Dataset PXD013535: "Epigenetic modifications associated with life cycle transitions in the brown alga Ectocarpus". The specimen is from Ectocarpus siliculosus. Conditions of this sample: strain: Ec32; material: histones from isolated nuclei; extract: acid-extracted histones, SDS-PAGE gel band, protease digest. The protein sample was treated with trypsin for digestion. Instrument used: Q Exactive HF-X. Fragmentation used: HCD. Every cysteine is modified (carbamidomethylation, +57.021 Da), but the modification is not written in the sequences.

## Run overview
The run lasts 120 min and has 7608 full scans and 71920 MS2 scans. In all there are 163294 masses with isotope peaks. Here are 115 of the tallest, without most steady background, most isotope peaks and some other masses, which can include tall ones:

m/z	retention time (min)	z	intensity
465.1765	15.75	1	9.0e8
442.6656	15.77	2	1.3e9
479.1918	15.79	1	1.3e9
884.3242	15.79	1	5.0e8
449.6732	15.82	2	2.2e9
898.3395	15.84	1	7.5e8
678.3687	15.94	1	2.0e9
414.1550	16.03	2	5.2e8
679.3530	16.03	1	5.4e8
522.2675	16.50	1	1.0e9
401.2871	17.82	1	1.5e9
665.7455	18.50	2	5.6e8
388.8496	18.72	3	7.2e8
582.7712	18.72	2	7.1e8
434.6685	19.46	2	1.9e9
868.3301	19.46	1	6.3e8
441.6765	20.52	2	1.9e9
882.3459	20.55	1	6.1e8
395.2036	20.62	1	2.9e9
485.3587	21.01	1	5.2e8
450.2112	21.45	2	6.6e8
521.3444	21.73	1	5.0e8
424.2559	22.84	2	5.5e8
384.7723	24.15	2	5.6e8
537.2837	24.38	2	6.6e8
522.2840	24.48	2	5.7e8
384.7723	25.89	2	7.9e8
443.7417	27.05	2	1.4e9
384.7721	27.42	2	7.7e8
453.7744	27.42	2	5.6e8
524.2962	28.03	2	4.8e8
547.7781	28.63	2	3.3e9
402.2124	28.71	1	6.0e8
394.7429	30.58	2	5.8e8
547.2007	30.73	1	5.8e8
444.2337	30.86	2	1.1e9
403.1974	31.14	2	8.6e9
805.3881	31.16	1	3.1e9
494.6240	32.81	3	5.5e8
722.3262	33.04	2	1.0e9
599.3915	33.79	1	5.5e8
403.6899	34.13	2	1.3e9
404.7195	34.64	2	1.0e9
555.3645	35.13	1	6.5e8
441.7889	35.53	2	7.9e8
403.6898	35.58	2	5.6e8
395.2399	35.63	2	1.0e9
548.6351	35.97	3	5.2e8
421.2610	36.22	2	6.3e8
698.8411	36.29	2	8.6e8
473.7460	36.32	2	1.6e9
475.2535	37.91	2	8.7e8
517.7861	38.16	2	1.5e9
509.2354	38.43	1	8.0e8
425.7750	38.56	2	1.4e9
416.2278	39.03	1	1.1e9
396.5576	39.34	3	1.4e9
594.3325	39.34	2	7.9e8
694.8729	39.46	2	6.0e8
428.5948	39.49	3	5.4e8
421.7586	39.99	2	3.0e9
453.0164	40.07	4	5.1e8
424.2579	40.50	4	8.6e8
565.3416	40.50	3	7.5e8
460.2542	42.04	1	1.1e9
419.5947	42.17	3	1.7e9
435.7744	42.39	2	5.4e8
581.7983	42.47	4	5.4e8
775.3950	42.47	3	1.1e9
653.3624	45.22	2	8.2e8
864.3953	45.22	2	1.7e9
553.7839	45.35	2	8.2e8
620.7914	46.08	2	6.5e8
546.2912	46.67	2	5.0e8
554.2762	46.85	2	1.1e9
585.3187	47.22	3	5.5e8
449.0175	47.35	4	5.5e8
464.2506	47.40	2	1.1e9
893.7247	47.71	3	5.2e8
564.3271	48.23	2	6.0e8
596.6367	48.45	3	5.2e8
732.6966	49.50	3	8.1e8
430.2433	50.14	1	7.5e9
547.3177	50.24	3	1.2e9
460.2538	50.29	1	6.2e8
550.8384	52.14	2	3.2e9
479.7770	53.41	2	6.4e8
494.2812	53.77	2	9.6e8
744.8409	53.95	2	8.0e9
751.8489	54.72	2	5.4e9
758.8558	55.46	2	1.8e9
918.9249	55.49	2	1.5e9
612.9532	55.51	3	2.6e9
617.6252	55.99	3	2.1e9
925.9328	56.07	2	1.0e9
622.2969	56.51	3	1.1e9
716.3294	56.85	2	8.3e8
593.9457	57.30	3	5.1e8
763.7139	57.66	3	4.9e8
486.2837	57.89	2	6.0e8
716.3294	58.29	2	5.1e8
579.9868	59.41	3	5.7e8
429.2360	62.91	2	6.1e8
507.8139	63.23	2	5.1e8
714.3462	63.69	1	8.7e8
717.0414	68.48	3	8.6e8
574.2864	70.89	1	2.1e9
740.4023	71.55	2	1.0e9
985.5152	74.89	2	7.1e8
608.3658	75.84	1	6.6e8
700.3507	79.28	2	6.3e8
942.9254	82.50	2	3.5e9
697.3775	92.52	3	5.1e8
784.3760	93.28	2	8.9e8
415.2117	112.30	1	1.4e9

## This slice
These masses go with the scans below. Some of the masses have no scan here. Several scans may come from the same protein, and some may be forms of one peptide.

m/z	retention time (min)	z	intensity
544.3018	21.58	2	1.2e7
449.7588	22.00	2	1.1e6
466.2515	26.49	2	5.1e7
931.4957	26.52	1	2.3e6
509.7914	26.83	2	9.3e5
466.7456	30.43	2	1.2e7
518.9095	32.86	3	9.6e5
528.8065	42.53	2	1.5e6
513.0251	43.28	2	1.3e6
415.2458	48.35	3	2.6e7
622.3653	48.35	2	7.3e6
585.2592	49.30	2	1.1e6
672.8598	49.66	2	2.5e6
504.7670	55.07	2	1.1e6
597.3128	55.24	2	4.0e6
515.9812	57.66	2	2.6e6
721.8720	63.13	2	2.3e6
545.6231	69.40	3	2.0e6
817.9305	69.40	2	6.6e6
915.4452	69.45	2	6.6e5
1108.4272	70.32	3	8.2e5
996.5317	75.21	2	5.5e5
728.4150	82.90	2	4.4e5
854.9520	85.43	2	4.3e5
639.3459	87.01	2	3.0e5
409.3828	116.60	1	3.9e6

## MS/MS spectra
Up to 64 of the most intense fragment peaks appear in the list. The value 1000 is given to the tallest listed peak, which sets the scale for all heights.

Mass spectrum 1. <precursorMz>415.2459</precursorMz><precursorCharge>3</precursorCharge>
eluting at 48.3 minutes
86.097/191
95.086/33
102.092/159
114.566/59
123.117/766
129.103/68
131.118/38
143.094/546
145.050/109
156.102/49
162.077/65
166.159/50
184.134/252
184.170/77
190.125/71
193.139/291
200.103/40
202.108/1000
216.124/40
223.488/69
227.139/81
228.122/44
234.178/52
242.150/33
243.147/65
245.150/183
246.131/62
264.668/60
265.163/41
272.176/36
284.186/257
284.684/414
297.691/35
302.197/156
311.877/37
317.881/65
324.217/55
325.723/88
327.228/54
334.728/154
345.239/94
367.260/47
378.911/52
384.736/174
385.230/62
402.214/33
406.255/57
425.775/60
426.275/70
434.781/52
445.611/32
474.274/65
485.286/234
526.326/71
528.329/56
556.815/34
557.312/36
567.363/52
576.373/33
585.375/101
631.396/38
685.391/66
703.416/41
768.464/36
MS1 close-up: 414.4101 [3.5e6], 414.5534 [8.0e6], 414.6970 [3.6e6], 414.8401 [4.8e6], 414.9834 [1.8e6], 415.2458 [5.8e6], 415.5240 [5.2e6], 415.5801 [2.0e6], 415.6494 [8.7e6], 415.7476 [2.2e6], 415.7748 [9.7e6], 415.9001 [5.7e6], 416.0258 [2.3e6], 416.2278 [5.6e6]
Ranked matches: {"IQWITKPVMK": 0.90}
Source protein: Ribosomal protein L15 (Esi_0005_0174, D8LNT0)
Peak identities: imm L/I 86.097, y1-H2O 129.103, b2 242.150, y4 474.274, y9-H2O++ 556.815, y9-NH3++ 557.312, y6 703.416

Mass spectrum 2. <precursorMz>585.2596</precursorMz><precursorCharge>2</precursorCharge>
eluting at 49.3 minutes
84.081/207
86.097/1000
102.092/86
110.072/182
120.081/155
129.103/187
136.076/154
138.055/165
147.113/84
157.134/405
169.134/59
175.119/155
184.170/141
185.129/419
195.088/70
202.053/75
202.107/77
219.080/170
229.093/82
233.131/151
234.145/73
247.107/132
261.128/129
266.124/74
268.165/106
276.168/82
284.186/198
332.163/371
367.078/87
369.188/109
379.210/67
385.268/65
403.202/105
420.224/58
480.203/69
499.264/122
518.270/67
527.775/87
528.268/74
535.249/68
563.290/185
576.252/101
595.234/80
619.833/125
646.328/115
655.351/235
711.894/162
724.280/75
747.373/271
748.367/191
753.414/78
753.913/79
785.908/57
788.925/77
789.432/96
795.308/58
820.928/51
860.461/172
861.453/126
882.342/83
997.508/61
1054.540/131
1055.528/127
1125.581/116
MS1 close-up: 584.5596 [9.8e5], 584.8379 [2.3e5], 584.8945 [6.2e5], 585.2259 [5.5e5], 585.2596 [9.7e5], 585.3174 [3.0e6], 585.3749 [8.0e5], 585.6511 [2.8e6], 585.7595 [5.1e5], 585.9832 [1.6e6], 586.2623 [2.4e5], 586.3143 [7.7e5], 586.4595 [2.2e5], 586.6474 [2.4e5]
Ranked matches: {"QYDDIDWSK": 0.98}
Source protein: Ubiquinol cytochrome c reductase subunit QCR9 (QCR, D7FTT2)
Peak identities: imm K-NH3 84.081, imm L/I 86.097, y1-H2O 129.103, imm Y 136.076, y1 147.113, y2 234.145, y3-NH3 403.202, y3 420.224, y4 535.249, parent-H2O++ 576.252

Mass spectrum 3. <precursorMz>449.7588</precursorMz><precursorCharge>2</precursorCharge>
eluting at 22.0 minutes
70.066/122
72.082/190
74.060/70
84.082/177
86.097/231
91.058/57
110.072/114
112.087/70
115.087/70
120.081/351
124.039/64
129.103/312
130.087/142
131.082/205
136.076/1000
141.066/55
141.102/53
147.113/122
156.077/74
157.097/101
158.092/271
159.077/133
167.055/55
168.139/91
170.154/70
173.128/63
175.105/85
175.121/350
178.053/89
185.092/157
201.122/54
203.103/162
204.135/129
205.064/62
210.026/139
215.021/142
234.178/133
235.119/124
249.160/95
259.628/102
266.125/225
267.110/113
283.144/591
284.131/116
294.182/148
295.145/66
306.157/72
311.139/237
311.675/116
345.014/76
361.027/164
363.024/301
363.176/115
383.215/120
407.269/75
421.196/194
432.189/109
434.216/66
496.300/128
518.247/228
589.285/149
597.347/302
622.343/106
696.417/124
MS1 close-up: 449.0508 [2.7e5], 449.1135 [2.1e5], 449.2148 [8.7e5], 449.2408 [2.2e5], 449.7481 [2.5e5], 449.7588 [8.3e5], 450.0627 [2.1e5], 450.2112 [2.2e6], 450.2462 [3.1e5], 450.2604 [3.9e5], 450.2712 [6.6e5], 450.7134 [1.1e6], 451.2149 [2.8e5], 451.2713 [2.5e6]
Ranked matches: {"TTVTIAHR": 0.99}
Source protein: Uncharacterized protein (Esi_0109_0024, D7FHL4)
Peak identities: imm V 72.082, a1 74.060, imm L/I 86.097, imm H 110.072, imm R-NH3 112.087, y1-NH3 158.092, a2 175.105, y1 175.121, b2-H2O 185.092, b2 203.103, y3 383.215, y4 496.300, y5 597.347, y6 696.417

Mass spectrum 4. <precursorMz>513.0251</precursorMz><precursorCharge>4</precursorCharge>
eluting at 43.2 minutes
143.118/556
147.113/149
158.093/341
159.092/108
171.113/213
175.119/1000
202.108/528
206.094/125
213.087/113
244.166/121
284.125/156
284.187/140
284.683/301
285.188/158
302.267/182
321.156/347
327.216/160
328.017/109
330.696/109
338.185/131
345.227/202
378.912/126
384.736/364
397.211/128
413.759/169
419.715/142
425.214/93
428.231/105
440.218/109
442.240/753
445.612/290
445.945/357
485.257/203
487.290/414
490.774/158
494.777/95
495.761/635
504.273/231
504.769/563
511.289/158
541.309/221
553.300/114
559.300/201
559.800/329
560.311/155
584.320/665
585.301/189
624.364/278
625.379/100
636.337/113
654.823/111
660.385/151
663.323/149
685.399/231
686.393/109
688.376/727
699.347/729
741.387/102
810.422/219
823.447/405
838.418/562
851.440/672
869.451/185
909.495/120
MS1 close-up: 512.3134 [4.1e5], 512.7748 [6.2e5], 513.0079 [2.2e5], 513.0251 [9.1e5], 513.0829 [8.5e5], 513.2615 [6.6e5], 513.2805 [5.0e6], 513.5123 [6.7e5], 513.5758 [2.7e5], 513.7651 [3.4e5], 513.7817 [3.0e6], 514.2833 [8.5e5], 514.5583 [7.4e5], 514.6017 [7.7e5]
Ranked matches: no confident match
A peptide near this m/z would explain some peaks: GLRDVFYR/2 at m/z 513.28, with b2 171.113, y1 175.119, b3 327.216, y2 338.185, b4 442.240, b5 541.309, y4 584.320, b6 688.376, y5 699.347, b7 851.440

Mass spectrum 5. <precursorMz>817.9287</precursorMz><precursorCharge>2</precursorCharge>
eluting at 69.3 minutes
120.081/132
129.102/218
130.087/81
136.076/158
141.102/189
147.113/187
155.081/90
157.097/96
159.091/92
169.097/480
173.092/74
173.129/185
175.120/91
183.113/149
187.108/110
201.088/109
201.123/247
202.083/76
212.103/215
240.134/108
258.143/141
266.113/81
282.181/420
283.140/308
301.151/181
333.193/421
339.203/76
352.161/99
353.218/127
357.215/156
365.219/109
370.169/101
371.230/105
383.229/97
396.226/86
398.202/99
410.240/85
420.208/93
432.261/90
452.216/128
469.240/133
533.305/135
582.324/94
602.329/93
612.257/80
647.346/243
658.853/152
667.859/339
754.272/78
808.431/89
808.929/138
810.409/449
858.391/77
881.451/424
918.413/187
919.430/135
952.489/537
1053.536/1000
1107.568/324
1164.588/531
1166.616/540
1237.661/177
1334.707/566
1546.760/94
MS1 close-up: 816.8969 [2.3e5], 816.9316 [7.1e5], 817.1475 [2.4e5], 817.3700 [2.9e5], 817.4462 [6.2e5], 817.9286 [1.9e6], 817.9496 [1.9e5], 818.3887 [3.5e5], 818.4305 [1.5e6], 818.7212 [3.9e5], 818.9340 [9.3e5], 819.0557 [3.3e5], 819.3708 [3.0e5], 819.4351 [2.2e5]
Ranked matches: {"VSNPALTAAYNTVWK": 0.99}
Source protein: Ubiquinol cytochrome c reductase subunit QCR9 (QCR, D7FTT2)
Peak identities: y1-H2O 129.102, y1-NH3 130.087, imm Y 136.076, y1 147.113, int. TA-H2O 155.081, imm W 159.091, b2-H2O 169.097, int. TA 173.092, int. TV-CO 173.129, int. TV-H2O 183.113, b2 187.108, int. TV 201.123, int. SN 202.083, int. NP 212.103, int. PAL 282.181, b3-H2O 283.140, b3 301.151, y2 333.193, int. ALTA 357.215, int. SNPA 370.169, int. PALT 383.229, int. NPAL 396.226, b4 398.202, y3 432.261, b5-NH3 452.216, b5 469.240, y4 533.305, b6 582.324, y5 647.346, y12-H2O++ 658.853, y12++ 667.859, parent-H2O++ 808.929, y6 810.409, y7 881.451, y8 952.489, y9 1053.536, y10 1166.616, y11 1237.661, y12 1334.707

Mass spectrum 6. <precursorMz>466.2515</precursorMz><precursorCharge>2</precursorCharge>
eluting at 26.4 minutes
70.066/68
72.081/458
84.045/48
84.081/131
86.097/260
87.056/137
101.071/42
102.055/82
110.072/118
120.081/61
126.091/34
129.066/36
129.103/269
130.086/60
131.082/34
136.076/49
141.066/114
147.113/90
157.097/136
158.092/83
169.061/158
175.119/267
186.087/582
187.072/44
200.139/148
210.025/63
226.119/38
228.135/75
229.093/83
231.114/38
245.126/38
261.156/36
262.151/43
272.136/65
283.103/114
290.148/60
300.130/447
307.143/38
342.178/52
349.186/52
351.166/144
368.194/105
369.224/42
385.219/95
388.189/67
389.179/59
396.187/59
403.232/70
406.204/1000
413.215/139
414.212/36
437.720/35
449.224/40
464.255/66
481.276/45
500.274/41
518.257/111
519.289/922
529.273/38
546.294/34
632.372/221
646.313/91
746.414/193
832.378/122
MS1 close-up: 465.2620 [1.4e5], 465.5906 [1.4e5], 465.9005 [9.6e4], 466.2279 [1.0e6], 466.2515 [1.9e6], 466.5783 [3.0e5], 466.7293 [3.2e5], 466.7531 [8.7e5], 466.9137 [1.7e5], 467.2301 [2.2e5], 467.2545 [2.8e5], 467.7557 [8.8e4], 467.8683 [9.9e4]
Ranked matches: {"ANNLIGSSR": 0.99}
Source protein: Ribosomal protein L15 (Esi_0005_0174, D8LNT0)
Peak identities: imm L/I 86.097, imm N 87.056, a2 158.092, b2-NH3 169.061, y1 175.119, b2 186.087, int. NL-CO 200.139, int. NL 228.135, int. NN 229.093, y2-NH3 245.126, y2 262.151, a3 272.136, b3-NH3 283.103, b3 300.130, int. NNL 342.178, y3 349.186, a4 385.219, y4-H2O 388.189, y4-NH3 389.179, b4-NH3 396.187, y4 406.204, b4 413.215, y5 519.289, y6 632.372, y7 746.414

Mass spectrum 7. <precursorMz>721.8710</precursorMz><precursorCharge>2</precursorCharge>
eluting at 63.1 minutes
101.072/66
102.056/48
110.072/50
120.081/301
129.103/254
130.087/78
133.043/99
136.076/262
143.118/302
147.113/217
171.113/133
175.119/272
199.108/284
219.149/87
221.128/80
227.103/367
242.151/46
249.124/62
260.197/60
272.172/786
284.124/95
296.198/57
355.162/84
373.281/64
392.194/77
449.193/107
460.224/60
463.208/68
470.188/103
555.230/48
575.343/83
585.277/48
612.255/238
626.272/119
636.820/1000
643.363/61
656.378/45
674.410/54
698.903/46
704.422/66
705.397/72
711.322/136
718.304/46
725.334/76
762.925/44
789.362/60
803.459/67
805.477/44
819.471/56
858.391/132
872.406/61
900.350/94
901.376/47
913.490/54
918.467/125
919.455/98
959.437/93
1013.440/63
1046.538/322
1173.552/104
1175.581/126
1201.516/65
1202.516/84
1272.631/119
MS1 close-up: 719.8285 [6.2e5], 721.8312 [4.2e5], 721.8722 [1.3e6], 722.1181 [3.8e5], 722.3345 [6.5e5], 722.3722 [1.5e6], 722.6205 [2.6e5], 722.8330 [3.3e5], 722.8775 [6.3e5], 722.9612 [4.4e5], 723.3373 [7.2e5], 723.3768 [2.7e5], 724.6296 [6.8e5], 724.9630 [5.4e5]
Ranked matches: {"AVPEGADEVSDLIK": 0.99}
Source protein: Glutaredoxin (GRX, D7G070)
Peak identities: imm E 102.056, y1-H2O 129.103, y1-NH3 130.087, a2 143.118, y1 147.113, b2 171.113, y2 260.197, int. PEG 284.124, int. PEGA 355.162, y3 373.281, int. PEGAD 470.188, y5 575.343, y12++ 636.820, y6 674.410, y7 803.459, y10 1046.538, y11 1175.581, y12 1272.631

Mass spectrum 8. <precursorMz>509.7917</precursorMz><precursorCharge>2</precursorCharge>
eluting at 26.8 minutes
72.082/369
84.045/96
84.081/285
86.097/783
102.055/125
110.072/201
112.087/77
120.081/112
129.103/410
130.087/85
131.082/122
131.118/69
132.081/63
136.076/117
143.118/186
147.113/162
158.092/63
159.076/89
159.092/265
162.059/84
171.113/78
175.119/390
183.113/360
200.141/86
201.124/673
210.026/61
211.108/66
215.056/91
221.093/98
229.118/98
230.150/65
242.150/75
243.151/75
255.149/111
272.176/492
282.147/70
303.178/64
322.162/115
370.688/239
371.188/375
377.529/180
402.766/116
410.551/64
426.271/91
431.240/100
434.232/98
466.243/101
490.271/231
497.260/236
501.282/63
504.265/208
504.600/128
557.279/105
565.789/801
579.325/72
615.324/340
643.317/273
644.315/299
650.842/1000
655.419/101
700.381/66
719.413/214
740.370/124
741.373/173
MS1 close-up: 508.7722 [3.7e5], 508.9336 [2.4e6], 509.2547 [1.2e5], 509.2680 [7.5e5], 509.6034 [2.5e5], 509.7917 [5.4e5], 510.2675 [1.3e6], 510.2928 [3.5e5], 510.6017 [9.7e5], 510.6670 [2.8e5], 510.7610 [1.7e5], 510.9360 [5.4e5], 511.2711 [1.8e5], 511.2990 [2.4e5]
Ranked matches: {"WITKPVM[Oxidation]K": 0.35}
Source protein: Ribosomal protein L15 (Esi_0005_0174, D8LNT0), if the peptide is right
Peak identities: imm V 72.082, imm K-NH3 84.081, imm L/I 86.097, y1-H2O 129.103, y1-NH3 130.087, y1 147.113, imm W 159.092, y2-CH4SO 230.150, a2 272.176, y4-CH4SO 426.271, y4 490.271, parent-NH3++ 501.282, y6 719.413

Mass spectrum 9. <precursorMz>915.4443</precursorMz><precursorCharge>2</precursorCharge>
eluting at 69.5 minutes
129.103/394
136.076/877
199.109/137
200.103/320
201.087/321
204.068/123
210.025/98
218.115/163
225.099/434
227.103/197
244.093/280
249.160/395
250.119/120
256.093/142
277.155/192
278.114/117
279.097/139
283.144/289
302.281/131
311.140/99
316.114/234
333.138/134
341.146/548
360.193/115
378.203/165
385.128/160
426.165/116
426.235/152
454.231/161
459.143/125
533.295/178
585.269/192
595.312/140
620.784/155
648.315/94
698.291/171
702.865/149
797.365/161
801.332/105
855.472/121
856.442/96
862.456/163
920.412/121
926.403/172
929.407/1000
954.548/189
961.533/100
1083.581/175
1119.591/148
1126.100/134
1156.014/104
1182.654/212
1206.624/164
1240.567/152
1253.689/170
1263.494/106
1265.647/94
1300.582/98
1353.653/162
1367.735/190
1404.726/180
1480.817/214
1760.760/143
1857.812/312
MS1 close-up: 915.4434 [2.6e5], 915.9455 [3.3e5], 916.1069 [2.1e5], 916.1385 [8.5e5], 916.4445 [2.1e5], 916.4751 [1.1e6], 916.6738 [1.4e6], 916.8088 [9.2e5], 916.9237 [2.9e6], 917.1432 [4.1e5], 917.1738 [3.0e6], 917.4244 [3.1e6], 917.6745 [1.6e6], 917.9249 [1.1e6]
Ranked matches: {"FYDPTSGTVTLDGTDIK": 0.99}
Source protein: Uncharacterized protein (Esi_0109_0024, D7FHL4)
Peak identities: y1-H2O 129.103, imm Y 136.076, a2 283.144, b2 311.140, b3 426.165, y5 533.295, y6 648.315, y14++ 702.865, y8 862.456, y9 961.533, y11 1119.591, y12 1206.624, y14 1404.726
Looks chimeric with: LYTLVQHVEVANIKGLQTENYDQA/3 at m/z 916.14, with y2 218.115, b2 277.155, y3 333.138, b3 378.203, b7 855.472, b8 954.548, b9 1083.581, b10 1182.654, b11 1253.689, b12 1367.735, b13 1480.817

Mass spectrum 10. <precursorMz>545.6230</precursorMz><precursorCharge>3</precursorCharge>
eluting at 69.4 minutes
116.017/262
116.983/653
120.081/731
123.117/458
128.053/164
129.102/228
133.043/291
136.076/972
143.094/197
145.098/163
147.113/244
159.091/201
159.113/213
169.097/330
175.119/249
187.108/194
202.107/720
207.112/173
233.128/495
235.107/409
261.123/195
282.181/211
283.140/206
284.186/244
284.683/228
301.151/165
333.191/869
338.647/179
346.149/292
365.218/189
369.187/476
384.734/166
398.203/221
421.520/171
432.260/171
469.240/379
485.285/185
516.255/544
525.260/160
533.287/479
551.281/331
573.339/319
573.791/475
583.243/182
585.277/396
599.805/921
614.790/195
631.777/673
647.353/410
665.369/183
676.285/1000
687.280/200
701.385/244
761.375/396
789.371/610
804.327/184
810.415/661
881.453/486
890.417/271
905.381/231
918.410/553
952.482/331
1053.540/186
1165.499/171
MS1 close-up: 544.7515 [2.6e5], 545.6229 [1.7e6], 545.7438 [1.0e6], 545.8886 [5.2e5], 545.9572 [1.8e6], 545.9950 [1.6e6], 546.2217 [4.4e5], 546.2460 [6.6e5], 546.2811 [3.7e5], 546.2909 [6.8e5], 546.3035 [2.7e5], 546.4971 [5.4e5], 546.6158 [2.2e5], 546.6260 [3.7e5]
Same neutral mass as scan 5, in a different charge state and at about the same time. Recurring here: that scan's y1, y2, y3, y5, y6, y7, y8 and y9.
Ranked matches: {"VSNPALTAAYNTVWK": 0.99}
Source protein: Ubiquinol cytochrome c reductase subunit QCR9 (QCR, D7FTT2)
Peak identities: y1-H2O 129.102, imm Y 136.076, y1 147.113, imm W 159.091, a2 159.113, b2-H2O 169.097, b2 187.108, int. PAL 282.181, b3-H2O 283.140, b3 301.151, y2 333.191, b4 398.203, y3 432.260, b5 469.240, y5 647.353, b7-H2O 665.369, y6 810.415, y7 881.453, y8 952.482, y9 1053.540

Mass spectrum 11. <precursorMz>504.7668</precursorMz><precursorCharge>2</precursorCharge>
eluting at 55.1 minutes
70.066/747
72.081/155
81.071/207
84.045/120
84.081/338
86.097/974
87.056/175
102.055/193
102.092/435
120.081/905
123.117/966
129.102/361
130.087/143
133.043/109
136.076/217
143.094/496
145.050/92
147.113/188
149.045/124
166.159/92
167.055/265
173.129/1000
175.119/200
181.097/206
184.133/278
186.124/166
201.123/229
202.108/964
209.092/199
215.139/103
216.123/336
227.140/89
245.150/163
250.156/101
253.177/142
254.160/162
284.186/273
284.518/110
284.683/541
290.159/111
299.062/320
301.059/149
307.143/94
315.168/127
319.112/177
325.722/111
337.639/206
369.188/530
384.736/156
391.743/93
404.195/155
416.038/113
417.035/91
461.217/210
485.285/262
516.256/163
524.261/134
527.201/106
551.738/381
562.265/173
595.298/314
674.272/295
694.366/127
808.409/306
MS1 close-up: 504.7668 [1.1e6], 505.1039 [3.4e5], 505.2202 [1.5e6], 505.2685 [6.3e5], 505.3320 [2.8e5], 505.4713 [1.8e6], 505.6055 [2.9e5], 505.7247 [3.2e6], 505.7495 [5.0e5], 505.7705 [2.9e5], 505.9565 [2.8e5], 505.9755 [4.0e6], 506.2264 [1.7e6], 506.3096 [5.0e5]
Ranked matches: {"SLNVAWYR": 0.99}
Source protein: Uncharacterized protein (Esi_0109_0024, D7FHL4)
Peak identities: imm V 72.081, imm L/I 86.097, imm N 87.056, imm Y 136.076, a2 173.129, y1 175.119, b2 201.123, b3 315.168, y3 524.261, y4 595.298, y5 694.366, y6 808.409

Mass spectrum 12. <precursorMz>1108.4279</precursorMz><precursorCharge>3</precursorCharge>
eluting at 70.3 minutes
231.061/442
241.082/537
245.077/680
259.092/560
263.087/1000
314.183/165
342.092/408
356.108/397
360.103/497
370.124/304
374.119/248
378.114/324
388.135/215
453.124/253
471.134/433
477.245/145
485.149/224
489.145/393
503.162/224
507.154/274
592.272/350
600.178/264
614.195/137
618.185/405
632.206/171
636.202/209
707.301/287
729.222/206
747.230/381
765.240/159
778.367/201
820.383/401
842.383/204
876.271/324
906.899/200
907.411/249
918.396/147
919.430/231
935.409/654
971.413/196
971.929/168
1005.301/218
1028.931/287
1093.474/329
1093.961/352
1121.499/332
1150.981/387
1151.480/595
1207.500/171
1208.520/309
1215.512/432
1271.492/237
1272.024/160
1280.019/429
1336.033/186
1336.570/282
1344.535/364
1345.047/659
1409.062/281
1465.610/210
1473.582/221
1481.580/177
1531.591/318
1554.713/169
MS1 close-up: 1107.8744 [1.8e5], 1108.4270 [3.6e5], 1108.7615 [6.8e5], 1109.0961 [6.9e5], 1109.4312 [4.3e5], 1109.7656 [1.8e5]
Ranked matches: {"GKQYDDIDWSKFAEEEDEDEEEEEDDE": 0.99}
Source protein: Ubiquinol cytochrome c reductase subunit QCR9 (QCR, D7FTT2)
Peak identities: int. DD 231.061, int. EE-H2O 241.082, y2-H2O 245.077, int. EE 259.092, y2 263.087, b3 314.183, int. EED-H2O 356.108, y3-H2O 360.103, int. EEE-H2O 370.124, int. EED 374.119, y3 378.114, int. EEE 388.135, b4 477.245, y4-H2O 489.145, int. EEED 503.162, y4 507.154, b5 592.272, y5-H2O 618.185, y5 636.202, b6 707.301, y6-H2O 747.230, y6 765.240, b7 820.383, b14++ 842.383, y7-H2O 876.271, b15++ 906.899, a8 907.411, b8-NH3 918.396, b8 935.409, b16++ 971.413, y8-H2O 1005.301, b17++ 1028.931, b18++ 1093.474, b9 1121.499, b19++ 1150.981, b19++ isotope 1151.480, b10 1208.520, b20++ 1215.512, b21-NH3++ 1271.492, b21++ 1280.019, b22-NH3++ 1336.033, b22++ 1344.535, b22++ isotope 1345.047, b23++ 1409.062, b24++ 1473.582, b13 1554.713

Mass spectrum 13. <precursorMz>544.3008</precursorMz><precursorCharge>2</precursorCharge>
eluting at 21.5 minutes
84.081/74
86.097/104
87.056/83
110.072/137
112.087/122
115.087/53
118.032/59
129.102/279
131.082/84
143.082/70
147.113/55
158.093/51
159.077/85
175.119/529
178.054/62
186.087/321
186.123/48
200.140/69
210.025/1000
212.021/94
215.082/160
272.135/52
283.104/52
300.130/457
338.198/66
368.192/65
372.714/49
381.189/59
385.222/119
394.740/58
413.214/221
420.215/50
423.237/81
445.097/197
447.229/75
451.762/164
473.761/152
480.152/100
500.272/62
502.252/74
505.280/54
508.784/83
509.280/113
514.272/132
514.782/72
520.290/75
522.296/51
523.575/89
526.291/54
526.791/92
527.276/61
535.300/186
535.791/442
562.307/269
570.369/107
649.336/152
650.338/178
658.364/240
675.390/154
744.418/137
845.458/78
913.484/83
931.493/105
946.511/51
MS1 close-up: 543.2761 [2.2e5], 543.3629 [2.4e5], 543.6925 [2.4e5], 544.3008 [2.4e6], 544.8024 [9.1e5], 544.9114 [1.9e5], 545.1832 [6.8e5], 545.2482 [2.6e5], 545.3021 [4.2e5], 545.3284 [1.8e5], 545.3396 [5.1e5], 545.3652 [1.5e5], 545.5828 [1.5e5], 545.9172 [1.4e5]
Against scan 6, the neutral mass is about 156.10 Da heavier. The peaks in common include scan 6's b2, b3, b4 and y1. Moved by the same mass: that scan's y3 to 505.280 (y4 here), y4 to 562.307 (y5 here), y5 to 675.390 (y6 here).
Ranked matches: {"ANNLIGSSRR": 0.99}
Source protein: Ribosomal protein L15 (Esi_0005_0174, D8LNT0)
Peak identities: imm L/I 86.097, imm N 87.056, imm R-NH3 112.087, a2 158.093, y1 175.119, b2 186.087, a3 272.135, b3-NH3 283.104, b3 300.130, y6++ 338.198, a4 385.222, y7++ 394.740, b4 413.214, y8++ 451.762, y9-NH3++ 500.272, y4 505.280, y9++ 508.784, parent-H2O++ 535.300, parent-NH3++ 535.791, y5 562.307, y6-NH3 658.364, y6 675.390, b9 913.484

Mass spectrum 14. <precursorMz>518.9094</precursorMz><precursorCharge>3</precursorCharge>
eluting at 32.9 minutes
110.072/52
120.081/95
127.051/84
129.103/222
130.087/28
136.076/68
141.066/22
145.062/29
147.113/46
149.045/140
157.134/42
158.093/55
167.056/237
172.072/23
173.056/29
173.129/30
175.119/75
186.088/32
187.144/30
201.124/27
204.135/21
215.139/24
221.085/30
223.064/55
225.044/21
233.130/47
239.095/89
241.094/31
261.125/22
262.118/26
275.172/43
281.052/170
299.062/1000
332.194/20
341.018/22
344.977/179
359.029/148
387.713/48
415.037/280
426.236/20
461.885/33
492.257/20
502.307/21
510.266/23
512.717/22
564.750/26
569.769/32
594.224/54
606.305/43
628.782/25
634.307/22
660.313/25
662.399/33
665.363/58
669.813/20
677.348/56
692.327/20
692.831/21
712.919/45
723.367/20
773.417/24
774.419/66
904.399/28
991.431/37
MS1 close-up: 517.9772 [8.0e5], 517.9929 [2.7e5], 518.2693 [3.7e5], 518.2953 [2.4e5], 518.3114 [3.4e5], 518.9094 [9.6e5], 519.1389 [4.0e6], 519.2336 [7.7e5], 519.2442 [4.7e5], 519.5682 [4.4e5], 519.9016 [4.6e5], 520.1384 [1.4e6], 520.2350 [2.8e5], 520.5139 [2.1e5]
Ranked matches: {"NAIGAHSGSYCVYR": 0.90}
Source protein: GTP cyclohydrolase N-terminal domain-containing protein (Esi_0162_0042, D7FLZ3)
Peak identities: imm H 110.072, imm Y 136.076, a2 158.093, y1 175.119, b2 186.088, y9++ 564.750, y11++ 628.782, y7 904.399, y8 991.431

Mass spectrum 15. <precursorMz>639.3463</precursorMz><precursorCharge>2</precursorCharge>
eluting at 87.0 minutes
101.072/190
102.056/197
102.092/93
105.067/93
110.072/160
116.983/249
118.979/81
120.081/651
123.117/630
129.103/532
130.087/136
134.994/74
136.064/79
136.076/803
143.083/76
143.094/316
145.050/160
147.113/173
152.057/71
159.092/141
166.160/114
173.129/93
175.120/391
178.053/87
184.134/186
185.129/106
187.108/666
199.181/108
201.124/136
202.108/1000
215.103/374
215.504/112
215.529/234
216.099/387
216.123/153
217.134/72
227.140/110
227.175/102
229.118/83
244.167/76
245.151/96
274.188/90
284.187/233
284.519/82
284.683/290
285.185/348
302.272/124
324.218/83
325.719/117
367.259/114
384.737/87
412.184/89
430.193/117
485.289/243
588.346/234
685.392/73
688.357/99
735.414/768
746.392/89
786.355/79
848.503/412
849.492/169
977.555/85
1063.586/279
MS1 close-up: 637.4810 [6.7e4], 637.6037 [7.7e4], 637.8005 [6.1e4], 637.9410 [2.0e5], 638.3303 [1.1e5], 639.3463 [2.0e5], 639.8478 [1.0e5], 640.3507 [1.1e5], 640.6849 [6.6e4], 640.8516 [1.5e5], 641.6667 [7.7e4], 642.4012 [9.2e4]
Ranked matches: {"DVSQIFSNLVR": 0.99}
Source protein: Mo25-like protein (Esi_0022_0178, D8LIL2)
Peak identities: imm Q 101.072, imm F 120.081, y1 175.120, a2 187.108, b2 215.103, y2 274.188, b4-H2O 412.184, b4 430.193, y5 588.346, y6 735.414, y7 848.503, y9 1063.586

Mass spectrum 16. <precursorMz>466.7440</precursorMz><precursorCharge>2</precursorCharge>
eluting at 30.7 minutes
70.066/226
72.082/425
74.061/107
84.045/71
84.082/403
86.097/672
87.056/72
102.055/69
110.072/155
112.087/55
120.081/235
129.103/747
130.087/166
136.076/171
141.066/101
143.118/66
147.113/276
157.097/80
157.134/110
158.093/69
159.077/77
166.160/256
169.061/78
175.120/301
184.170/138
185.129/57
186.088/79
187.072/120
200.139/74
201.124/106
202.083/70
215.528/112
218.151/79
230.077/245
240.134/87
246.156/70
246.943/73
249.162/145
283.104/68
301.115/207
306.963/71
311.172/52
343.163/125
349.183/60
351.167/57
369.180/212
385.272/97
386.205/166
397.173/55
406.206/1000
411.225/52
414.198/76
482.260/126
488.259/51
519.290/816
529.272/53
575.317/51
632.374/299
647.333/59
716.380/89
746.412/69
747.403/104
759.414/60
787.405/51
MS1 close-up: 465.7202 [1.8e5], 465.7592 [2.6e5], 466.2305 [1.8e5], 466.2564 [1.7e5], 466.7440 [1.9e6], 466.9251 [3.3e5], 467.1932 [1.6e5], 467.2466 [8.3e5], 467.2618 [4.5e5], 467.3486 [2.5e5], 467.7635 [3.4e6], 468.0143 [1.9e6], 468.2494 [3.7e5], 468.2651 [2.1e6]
Against scan 6, the neutral mass is about 0.99 Da heavier. The peaks in common include scan 6's y1, y3, y4, y5, y6 and y7. Moved by the same mass: that scan's b2 to 187.072, b3 to 301.115, b4 to 414.198.
Ranked matches: {"AN[Deamidated]NLIGSSR": 0.55, "ANN[Deamidated]LIGSSR": 0.40}
Too few site-determining ions to place the modification firmly.
Source protein: Ribosomal protein L15 (Esi_0005_0174, D8LNT0)
Peak identities, taking the likeliest candidate: imm L/I 86.097, imm N 87.056, imm R-NH3 112.087, y1-NH3 158.093, a2 159.077, b2-H2O 169.061, y1 175.120, b2 187.072, b3-H2O 283.104, b3 301.115, int. N[Deamidated]NL 343.163, y3 349.183, a4 386.205, b4-NH3 397.173, y4 406.206, b4 414.198, y5 519.290, y6 632.374, y7 746.412

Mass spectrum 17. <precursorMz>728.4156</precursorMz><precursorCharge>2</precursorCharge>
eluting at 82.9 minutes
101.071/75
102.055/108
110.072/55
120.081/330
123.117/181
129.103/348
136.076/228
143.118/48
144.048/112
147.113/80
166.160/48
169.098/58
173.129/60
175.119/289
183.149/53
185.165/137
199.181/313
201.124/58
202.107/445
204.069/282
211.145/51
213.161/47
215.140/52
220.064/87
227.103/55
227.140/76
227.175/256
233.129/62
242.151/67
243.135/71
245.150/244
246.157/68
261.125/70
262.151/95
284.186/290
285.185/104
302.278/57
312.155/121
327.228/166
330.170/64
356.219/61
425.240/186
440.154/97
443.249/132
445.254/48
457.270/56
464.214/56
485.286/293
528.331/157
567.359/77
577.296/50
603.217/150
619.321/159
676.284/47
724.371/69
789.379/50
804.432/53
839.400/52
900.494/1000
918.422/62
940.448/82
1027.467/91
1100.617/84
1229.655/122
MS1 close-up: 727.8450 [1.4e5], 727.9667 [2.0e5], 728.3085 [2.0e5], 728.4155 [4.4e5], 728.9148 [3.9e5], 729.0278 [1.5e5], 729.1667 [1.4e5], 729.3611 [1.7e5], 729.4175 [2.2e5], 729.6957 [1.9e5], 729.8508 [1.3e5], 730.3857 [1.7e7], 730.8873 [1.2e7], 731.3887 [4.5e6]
Ranked matches: {"LIESLPALPFEAR": 0.99}
Source protein: Mo25-like protein (Esi_0022_0178, D8LIL2)
Peak identities: imm E 102.055, imm F 120.081, y1 175.119, a2 199.181, b2 227.175, y2 246.157, b3 356.219, b4-H2O 425.240, b4 443.249, y5 619.321, y8 900.494, y10 1100.617, y11 1229.655

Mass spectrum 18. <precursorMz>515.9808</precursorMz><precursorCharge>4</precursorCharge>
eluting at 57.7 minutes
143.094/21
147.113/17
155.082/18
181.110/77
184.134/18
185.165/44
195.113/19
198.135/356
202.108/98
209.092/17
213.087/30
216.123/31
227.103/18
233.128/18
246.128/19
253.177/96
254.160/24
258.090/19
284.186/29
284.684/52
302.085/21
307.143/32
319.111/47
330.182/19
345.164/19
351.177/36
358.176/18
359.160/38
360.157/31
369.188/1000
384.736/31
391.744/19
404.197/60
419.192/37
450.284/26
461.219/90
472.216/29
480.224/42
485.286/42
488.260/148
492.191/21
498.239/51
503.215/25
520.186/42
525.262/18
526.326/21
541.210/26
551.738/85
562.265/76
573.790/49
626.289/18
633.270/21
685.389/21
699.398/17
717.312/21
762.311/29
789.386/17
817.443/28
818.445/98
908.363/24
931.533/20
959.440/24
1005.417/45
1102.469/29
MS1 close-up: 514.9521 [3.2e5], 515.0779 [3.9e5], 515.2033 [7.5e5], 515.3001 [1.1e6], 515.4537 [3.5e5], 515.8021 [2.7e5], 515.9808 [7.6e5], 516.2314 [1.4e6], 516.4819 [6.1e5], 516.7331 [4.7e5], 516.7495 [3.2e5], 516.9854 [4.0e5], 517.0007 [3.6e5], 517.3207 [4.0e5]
Ranked matches: unknown

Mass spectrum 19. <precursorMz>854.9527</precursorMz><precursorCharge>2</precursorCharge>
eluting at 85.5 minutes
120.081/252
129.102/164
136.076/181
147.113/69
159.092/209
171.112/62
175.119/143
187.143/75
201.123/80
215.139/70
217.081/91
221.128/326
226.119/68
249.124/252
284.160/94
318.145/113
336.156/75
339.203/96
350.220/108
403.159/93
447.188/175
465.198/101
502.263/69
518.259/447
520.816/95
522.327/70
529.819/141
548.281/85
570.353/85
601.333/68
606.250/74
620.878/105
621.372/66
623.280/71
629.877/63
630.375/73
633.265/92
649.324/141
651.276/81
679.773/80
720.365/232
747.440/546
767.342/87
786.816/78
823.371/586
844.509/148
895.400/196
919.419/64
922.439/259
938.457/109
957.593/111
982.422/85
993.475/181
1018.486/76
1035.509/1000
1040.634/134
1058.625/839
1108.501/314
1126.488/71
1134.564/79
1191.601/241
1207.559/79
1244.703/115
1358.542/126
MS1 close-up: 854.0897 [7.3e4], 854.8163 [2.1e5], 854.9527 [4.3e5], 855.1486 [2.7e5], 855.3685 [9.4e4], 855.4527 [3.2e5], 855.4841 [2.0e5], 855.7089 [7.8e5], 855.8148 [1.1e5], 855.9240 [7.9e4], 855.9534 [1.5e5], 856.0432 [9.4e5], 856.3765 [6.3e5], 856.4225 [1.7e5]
Ranked matches: {"TFSEWPTIPQLYVK": 0.99}
Source protein: Glutaredoxin (GRX, D7G070)
Peak identities: imm F 120.081, y1-H2O 129.102, imm Y 136.076, y1 147.113, imm W 159.092, a2 221.128, b2 249.124, b3-H2O 318.145, b3 336.156, int. IPQ 339.203, int. SEW 403.159, b4-H2O 447.188, b4 465.198, int. PQLY 502.263, y4 522.327, y9++ 529.819, int. PQLYV 601.333, a5 623.280, b5-H2O 633.265, b5 651.276, y6 747.440, y9 1058.625, y10 1244.703
Looks chimeric with: IVHPVANLLTVTLGVPPSEIYSSR/3 at m/z 854.81, with y1 175.119, b3 350.220, b8 844.509, y8 938.457, b9 957.593, y9 1035.509, y11 1191.601

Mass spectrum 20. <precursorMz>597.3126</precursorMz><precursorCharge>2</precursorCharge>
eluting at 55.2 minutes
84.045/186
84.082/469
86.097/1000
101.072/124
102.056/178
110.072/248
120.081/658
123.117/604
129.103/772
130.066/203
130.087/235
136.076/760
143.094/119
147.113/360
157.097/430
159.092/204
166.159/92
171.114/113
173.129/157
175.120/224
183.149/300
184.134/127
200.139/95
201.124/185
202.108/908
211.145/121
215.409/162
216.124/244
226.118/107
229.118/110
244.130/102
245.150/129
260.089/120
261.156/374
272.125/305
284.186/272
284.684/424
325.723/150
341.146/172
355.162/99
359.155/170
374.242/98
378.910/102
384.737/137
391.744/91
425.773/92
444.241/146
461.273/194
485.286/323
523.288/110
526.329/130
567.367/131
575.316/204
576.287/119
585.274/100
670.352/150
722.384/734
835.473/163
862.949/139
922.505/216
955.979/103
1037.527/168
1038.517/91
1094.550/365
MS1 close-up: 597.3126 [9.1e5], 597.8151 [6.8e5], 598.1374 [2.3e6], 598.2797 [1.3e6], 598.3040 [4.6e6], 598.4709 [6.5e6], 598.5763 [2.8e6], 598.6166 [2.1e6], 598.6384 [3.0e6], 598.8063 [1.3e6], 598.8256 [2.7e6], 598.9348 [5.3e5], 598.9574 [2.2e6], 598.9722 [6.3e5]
Ranked matches: {"VGDSIFNSINK": 0.99}
Source protein: Ubiquinol cytochrome c reductase subunit QCR9 (QCR, D7FTT2)
Peak identities: imm K-NH3 84.082, imm L/I 86.097, imm F 120.081, a2 129.103, y1-NH3 130.087, y1 147.113, b2 157.097, int. SI-CO 173.129, int. SI 201.124, a3 244.130, int. GDS 260.089, y2 261.156, b3 272.125, b4-H2O 341.146, b4 359.155, y3 374.242, y4 461.273, y5 575.316, y6 722.384, y7 835.473, y8 922.505, y9 1037.527, y10 1094.550

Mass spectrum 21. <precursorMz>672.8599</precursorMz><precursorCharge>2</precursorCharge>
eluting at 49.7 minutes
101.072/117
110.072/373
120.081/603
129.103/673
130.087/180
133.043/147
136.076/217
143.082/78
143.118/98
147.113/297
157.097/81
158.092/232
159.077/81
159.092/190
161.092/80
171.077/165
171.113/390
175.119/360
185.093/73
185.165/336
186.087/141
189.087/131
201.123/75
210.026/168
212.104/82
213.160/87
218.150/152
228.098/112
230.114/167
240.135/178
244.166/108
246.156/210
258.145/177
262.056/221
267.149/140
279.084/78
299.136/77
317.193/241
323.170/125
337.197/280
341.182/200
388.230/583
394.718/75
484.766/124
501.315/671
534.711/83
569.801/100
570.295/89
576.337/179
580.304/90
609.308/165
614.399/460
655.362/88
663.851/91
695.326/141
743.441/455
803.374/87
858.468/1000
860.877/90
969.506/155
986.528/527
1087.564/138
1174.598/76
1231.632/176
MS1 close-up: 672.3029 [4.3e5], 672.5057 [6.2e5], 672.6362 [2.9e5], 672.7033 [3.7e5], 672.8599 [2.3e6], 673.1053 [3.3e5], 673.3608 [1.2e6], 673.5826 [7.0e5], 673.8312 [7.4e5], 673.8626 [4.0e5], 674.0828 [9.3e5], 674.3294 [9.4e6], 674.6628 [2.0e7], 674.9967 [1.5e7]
Ranked matches: {"LGSTQDEIIAAAR": 0.99}
Source protein: Uncharacterized protein (Esi_0109_0024, D7FHL4)
Peak identities: imm Q 101.072, int. AA 143.082, a2 143.118, y1-NH3 158.092, int. ST-CO 161.092, int. ST-H2O 171.077, b2 171.113, y1 175.119, int. ST 189.087, int. TQ-H2O 212.104, int. TQ 230.114, b3-H2O 240.135, y2 246.156, b3 258.145, y3 317.193, b4-H2O 341.182, y4 388.230, y9-H2O++ 484.766, y5 501.315, y6 614.399, parent-H2O++ 663.851, y7 743.441, y8 858.468, y9-NH3 969.506, y9 986.528, y11 1174.598, y12 1231.632

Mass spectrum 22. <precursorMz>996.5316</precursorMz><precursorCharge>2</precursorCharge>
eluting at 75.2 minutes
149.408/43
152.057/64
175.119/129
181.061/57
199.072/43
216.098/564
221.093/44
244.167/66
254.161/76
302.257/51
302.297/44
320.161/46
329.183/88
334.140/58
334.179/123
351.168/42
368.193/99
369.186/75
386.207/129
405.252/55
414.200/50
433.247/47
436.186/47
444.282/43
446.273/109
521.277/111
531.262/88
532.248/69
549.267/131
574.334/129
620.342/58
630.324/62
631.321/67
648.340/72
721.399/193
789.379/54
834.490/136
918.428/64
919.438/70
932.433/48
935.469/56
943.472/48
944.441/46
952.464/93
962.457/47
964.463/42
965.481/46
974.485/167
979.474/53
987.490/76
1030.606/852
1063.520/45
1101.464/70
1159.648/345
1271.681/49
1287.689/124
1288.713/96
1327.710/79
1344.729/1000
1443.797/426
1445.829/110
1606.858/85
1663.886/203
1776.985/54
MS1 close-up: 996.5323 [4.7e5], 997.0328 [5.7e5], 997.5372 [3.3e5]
Ranked matches: {"SQIGYVGQEPVLFQGTIR": 0.99}
Source protein: Uncharacterized protein (Esi_0109_0024, D7FHL4)
Peak identities: y1 175.119, b2-NH3 199.072, b2 216.098, int. GY 221.093, int. GYV 320.161, b3 329.183, int. IGY 334.179, b4-H2O 368.193, b4 386.207, int. VGQE 414.200, int. IGYV 433.247, y4 446.273, a5 521.277, b5-H2O 531.262, b5-NH3 532.248, b5 549.267, y5 574.334, a6 620.342, b6-H2O 630.324, b6 648.340, y6 721.399, y7 834.490, b9-H2O 944.441, b9 962.457, y9 1030.606, y10 1159.648, b12 1271.681, y12-NH3 1327.710, y12 1344.729, y13 1443.797, y14 1606.858, y15 1663.886, y16 1776.985

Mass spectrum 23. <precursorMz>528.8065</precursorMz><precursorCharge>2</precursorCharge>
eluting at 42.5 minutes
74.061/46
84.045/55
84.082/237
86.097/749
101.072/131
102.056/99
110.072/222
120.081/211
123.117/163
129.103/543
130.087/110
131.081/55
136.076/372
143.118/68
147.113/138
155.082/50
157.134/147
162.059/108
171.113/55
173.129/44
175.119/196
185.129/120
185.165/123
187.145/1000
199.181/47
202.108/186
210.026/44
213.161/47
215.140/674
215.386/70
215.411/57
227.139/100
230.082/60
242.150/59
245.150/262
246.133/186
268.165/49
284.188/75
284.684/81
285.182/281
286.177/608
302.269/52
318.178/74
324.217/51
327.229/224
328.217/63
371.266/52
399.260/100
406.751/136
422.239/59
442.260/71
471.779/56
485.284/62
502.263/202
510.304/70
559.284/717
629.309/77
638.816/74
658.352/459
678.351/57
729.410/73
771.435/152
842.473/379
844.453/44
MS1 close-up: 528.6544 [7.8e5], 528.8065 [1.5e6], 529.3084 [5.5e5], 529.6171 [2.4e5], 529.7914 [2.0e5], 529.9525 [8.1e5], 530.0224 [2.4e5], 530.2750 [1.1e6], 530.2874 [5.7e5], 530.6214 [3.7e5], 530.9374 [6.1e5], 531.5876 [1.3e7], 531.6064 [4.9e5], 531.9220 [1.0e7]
Ranked matches: {"TLALVGPSGGGK": 0.99}
Source protein: Uncharacterized protein (Esi_0109_0024, D7FHL4)
Peak identities: a1 74.061, imm K-NH3 84.082, imm L/I 86.097, y1-H2O 129.103, y1-NH3 130.087, y1 147.113, int. GP 155.082, int. LA-CO 157.134, int. LA 185.129, int. LV-CO 185.165, a2 187.145, int. LV 213.161, b2 215.140, b3-H2O 268.165, b3 286.177, y4 318.178, a4 371.266, b4 399.260, y6 502.263, y7 559.284, y8 658.352, y9 771.435, y10 842.473

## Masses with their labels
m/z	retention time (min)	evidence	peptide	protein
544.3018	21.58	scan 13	ANNLIGSSRR	Ribosomal protein L15 (D8LNT0)
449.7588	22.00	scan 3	TTVTIAHR	Uncharacterized protein (D7FHL4)
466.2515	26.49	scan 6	ANNLIGSSR	Ribosomal protein L15 (D8LNT0)
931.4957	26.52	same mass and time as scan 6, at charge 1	ANNLIGSSR	Ribosomal protein L15 (D8LNT0)
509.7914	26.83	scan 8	WITKPVM[Oxidation]K (only a guess)	Ribosomal protein L15 (D8LNT0), if the peptide is right
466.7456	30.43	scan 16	AN[Deamidated]NLIGSSR (site uncertain)	Ribosomal protein L15 (D8LNT0)
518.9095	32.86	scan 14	NAIGAHSGSYCVYR	GTP cyclohydrolase N-terminal domain-containing protein (D7FLZ3)
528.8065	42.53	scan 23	TLALVGPSGGGK	Uncharacterized protein (D7FHL4)
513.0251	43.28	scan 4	not assigned	-
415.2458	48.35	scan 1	IQWITKPVMK	Ribosomal protein L15 (D8LNT0)
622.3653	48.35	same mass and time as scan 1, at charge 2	IQWITKPVMK	Ribosomal protein L15 (D8LNT0)
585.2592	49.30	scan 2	QYDDIDWSK	QCR
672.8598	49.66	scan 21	LGSTQDEIIAAAR	Uncharacterized protein (D7FHL4)
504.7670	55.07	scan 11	SLNVAWYR	Uncharacterized protein (D7FHL4)
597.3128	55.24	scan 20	VGDSIFNSINK	QCR
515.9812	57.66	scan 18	not assigned	-
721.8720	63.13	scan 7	AVPEGADEVSDLIK	GRX
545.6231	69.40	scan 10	VSNPALTAAYNTVWK	QCR
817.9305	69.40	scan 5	VSNPALTAAYNTVWK	QCR
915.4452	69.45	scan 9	FYDPTSGTVTLDGTDIK	Uncharacterized protein (D7FHL4)
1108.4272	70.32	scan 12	GKQYDDIDWSKFAEEEDEDEEEEEDDE	QCR
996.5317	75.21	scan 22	SQIGYVGQEPVLFQGTIR	Uncharacterized protein (D7FHL4)
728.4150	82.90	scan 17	LIESLPALPFEAR	Mo25-like protein (D8LIL2)
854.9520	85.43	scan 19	TFSEWPTIPQLYVK	GRX
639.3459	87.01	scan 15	DVSQIFSNLVR	Mo25-like protein (D8LIL2)
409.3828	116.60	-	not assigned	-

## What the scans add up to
- Scans 1, 6, 13 and 16: 3 peptides of Ribosomal protein L15 (Esi_0005_0174, D8LNT0). These scans cover residues 148-157 and 181-190 of its 205 residues. Scan 8 may belong here too.
- Scans 2, 5, 10, 12 and 20: 4 peptides of Ubiquinol cytochrome c reductase subunit QCR9 (QCR, D7FTT2). These scans cover residues 46-60 and 83-120 of its 120 residues.
- Scans 3, 9, 11, 21, 22 and 23: 6 peptides of Uncharacterized protein (Esi_0109_0024, D7FHL4). These scans cover residues 390-401, 411-435, 461-473, 551-558 and 1034-1051 of its 1204 residues.
- Scans 7 and 19: 2 peptides of Glutaredoxin (GRX, D7G070). These scans cover residues 95-108 and 163-176 of its 206 residues.
- Scans 15 and 17: 2 peptides of Mo25-like protein (Esi_0022_0178, D8LIL2). These scans cover residues 73-85 and 87-97 of its 216 residues.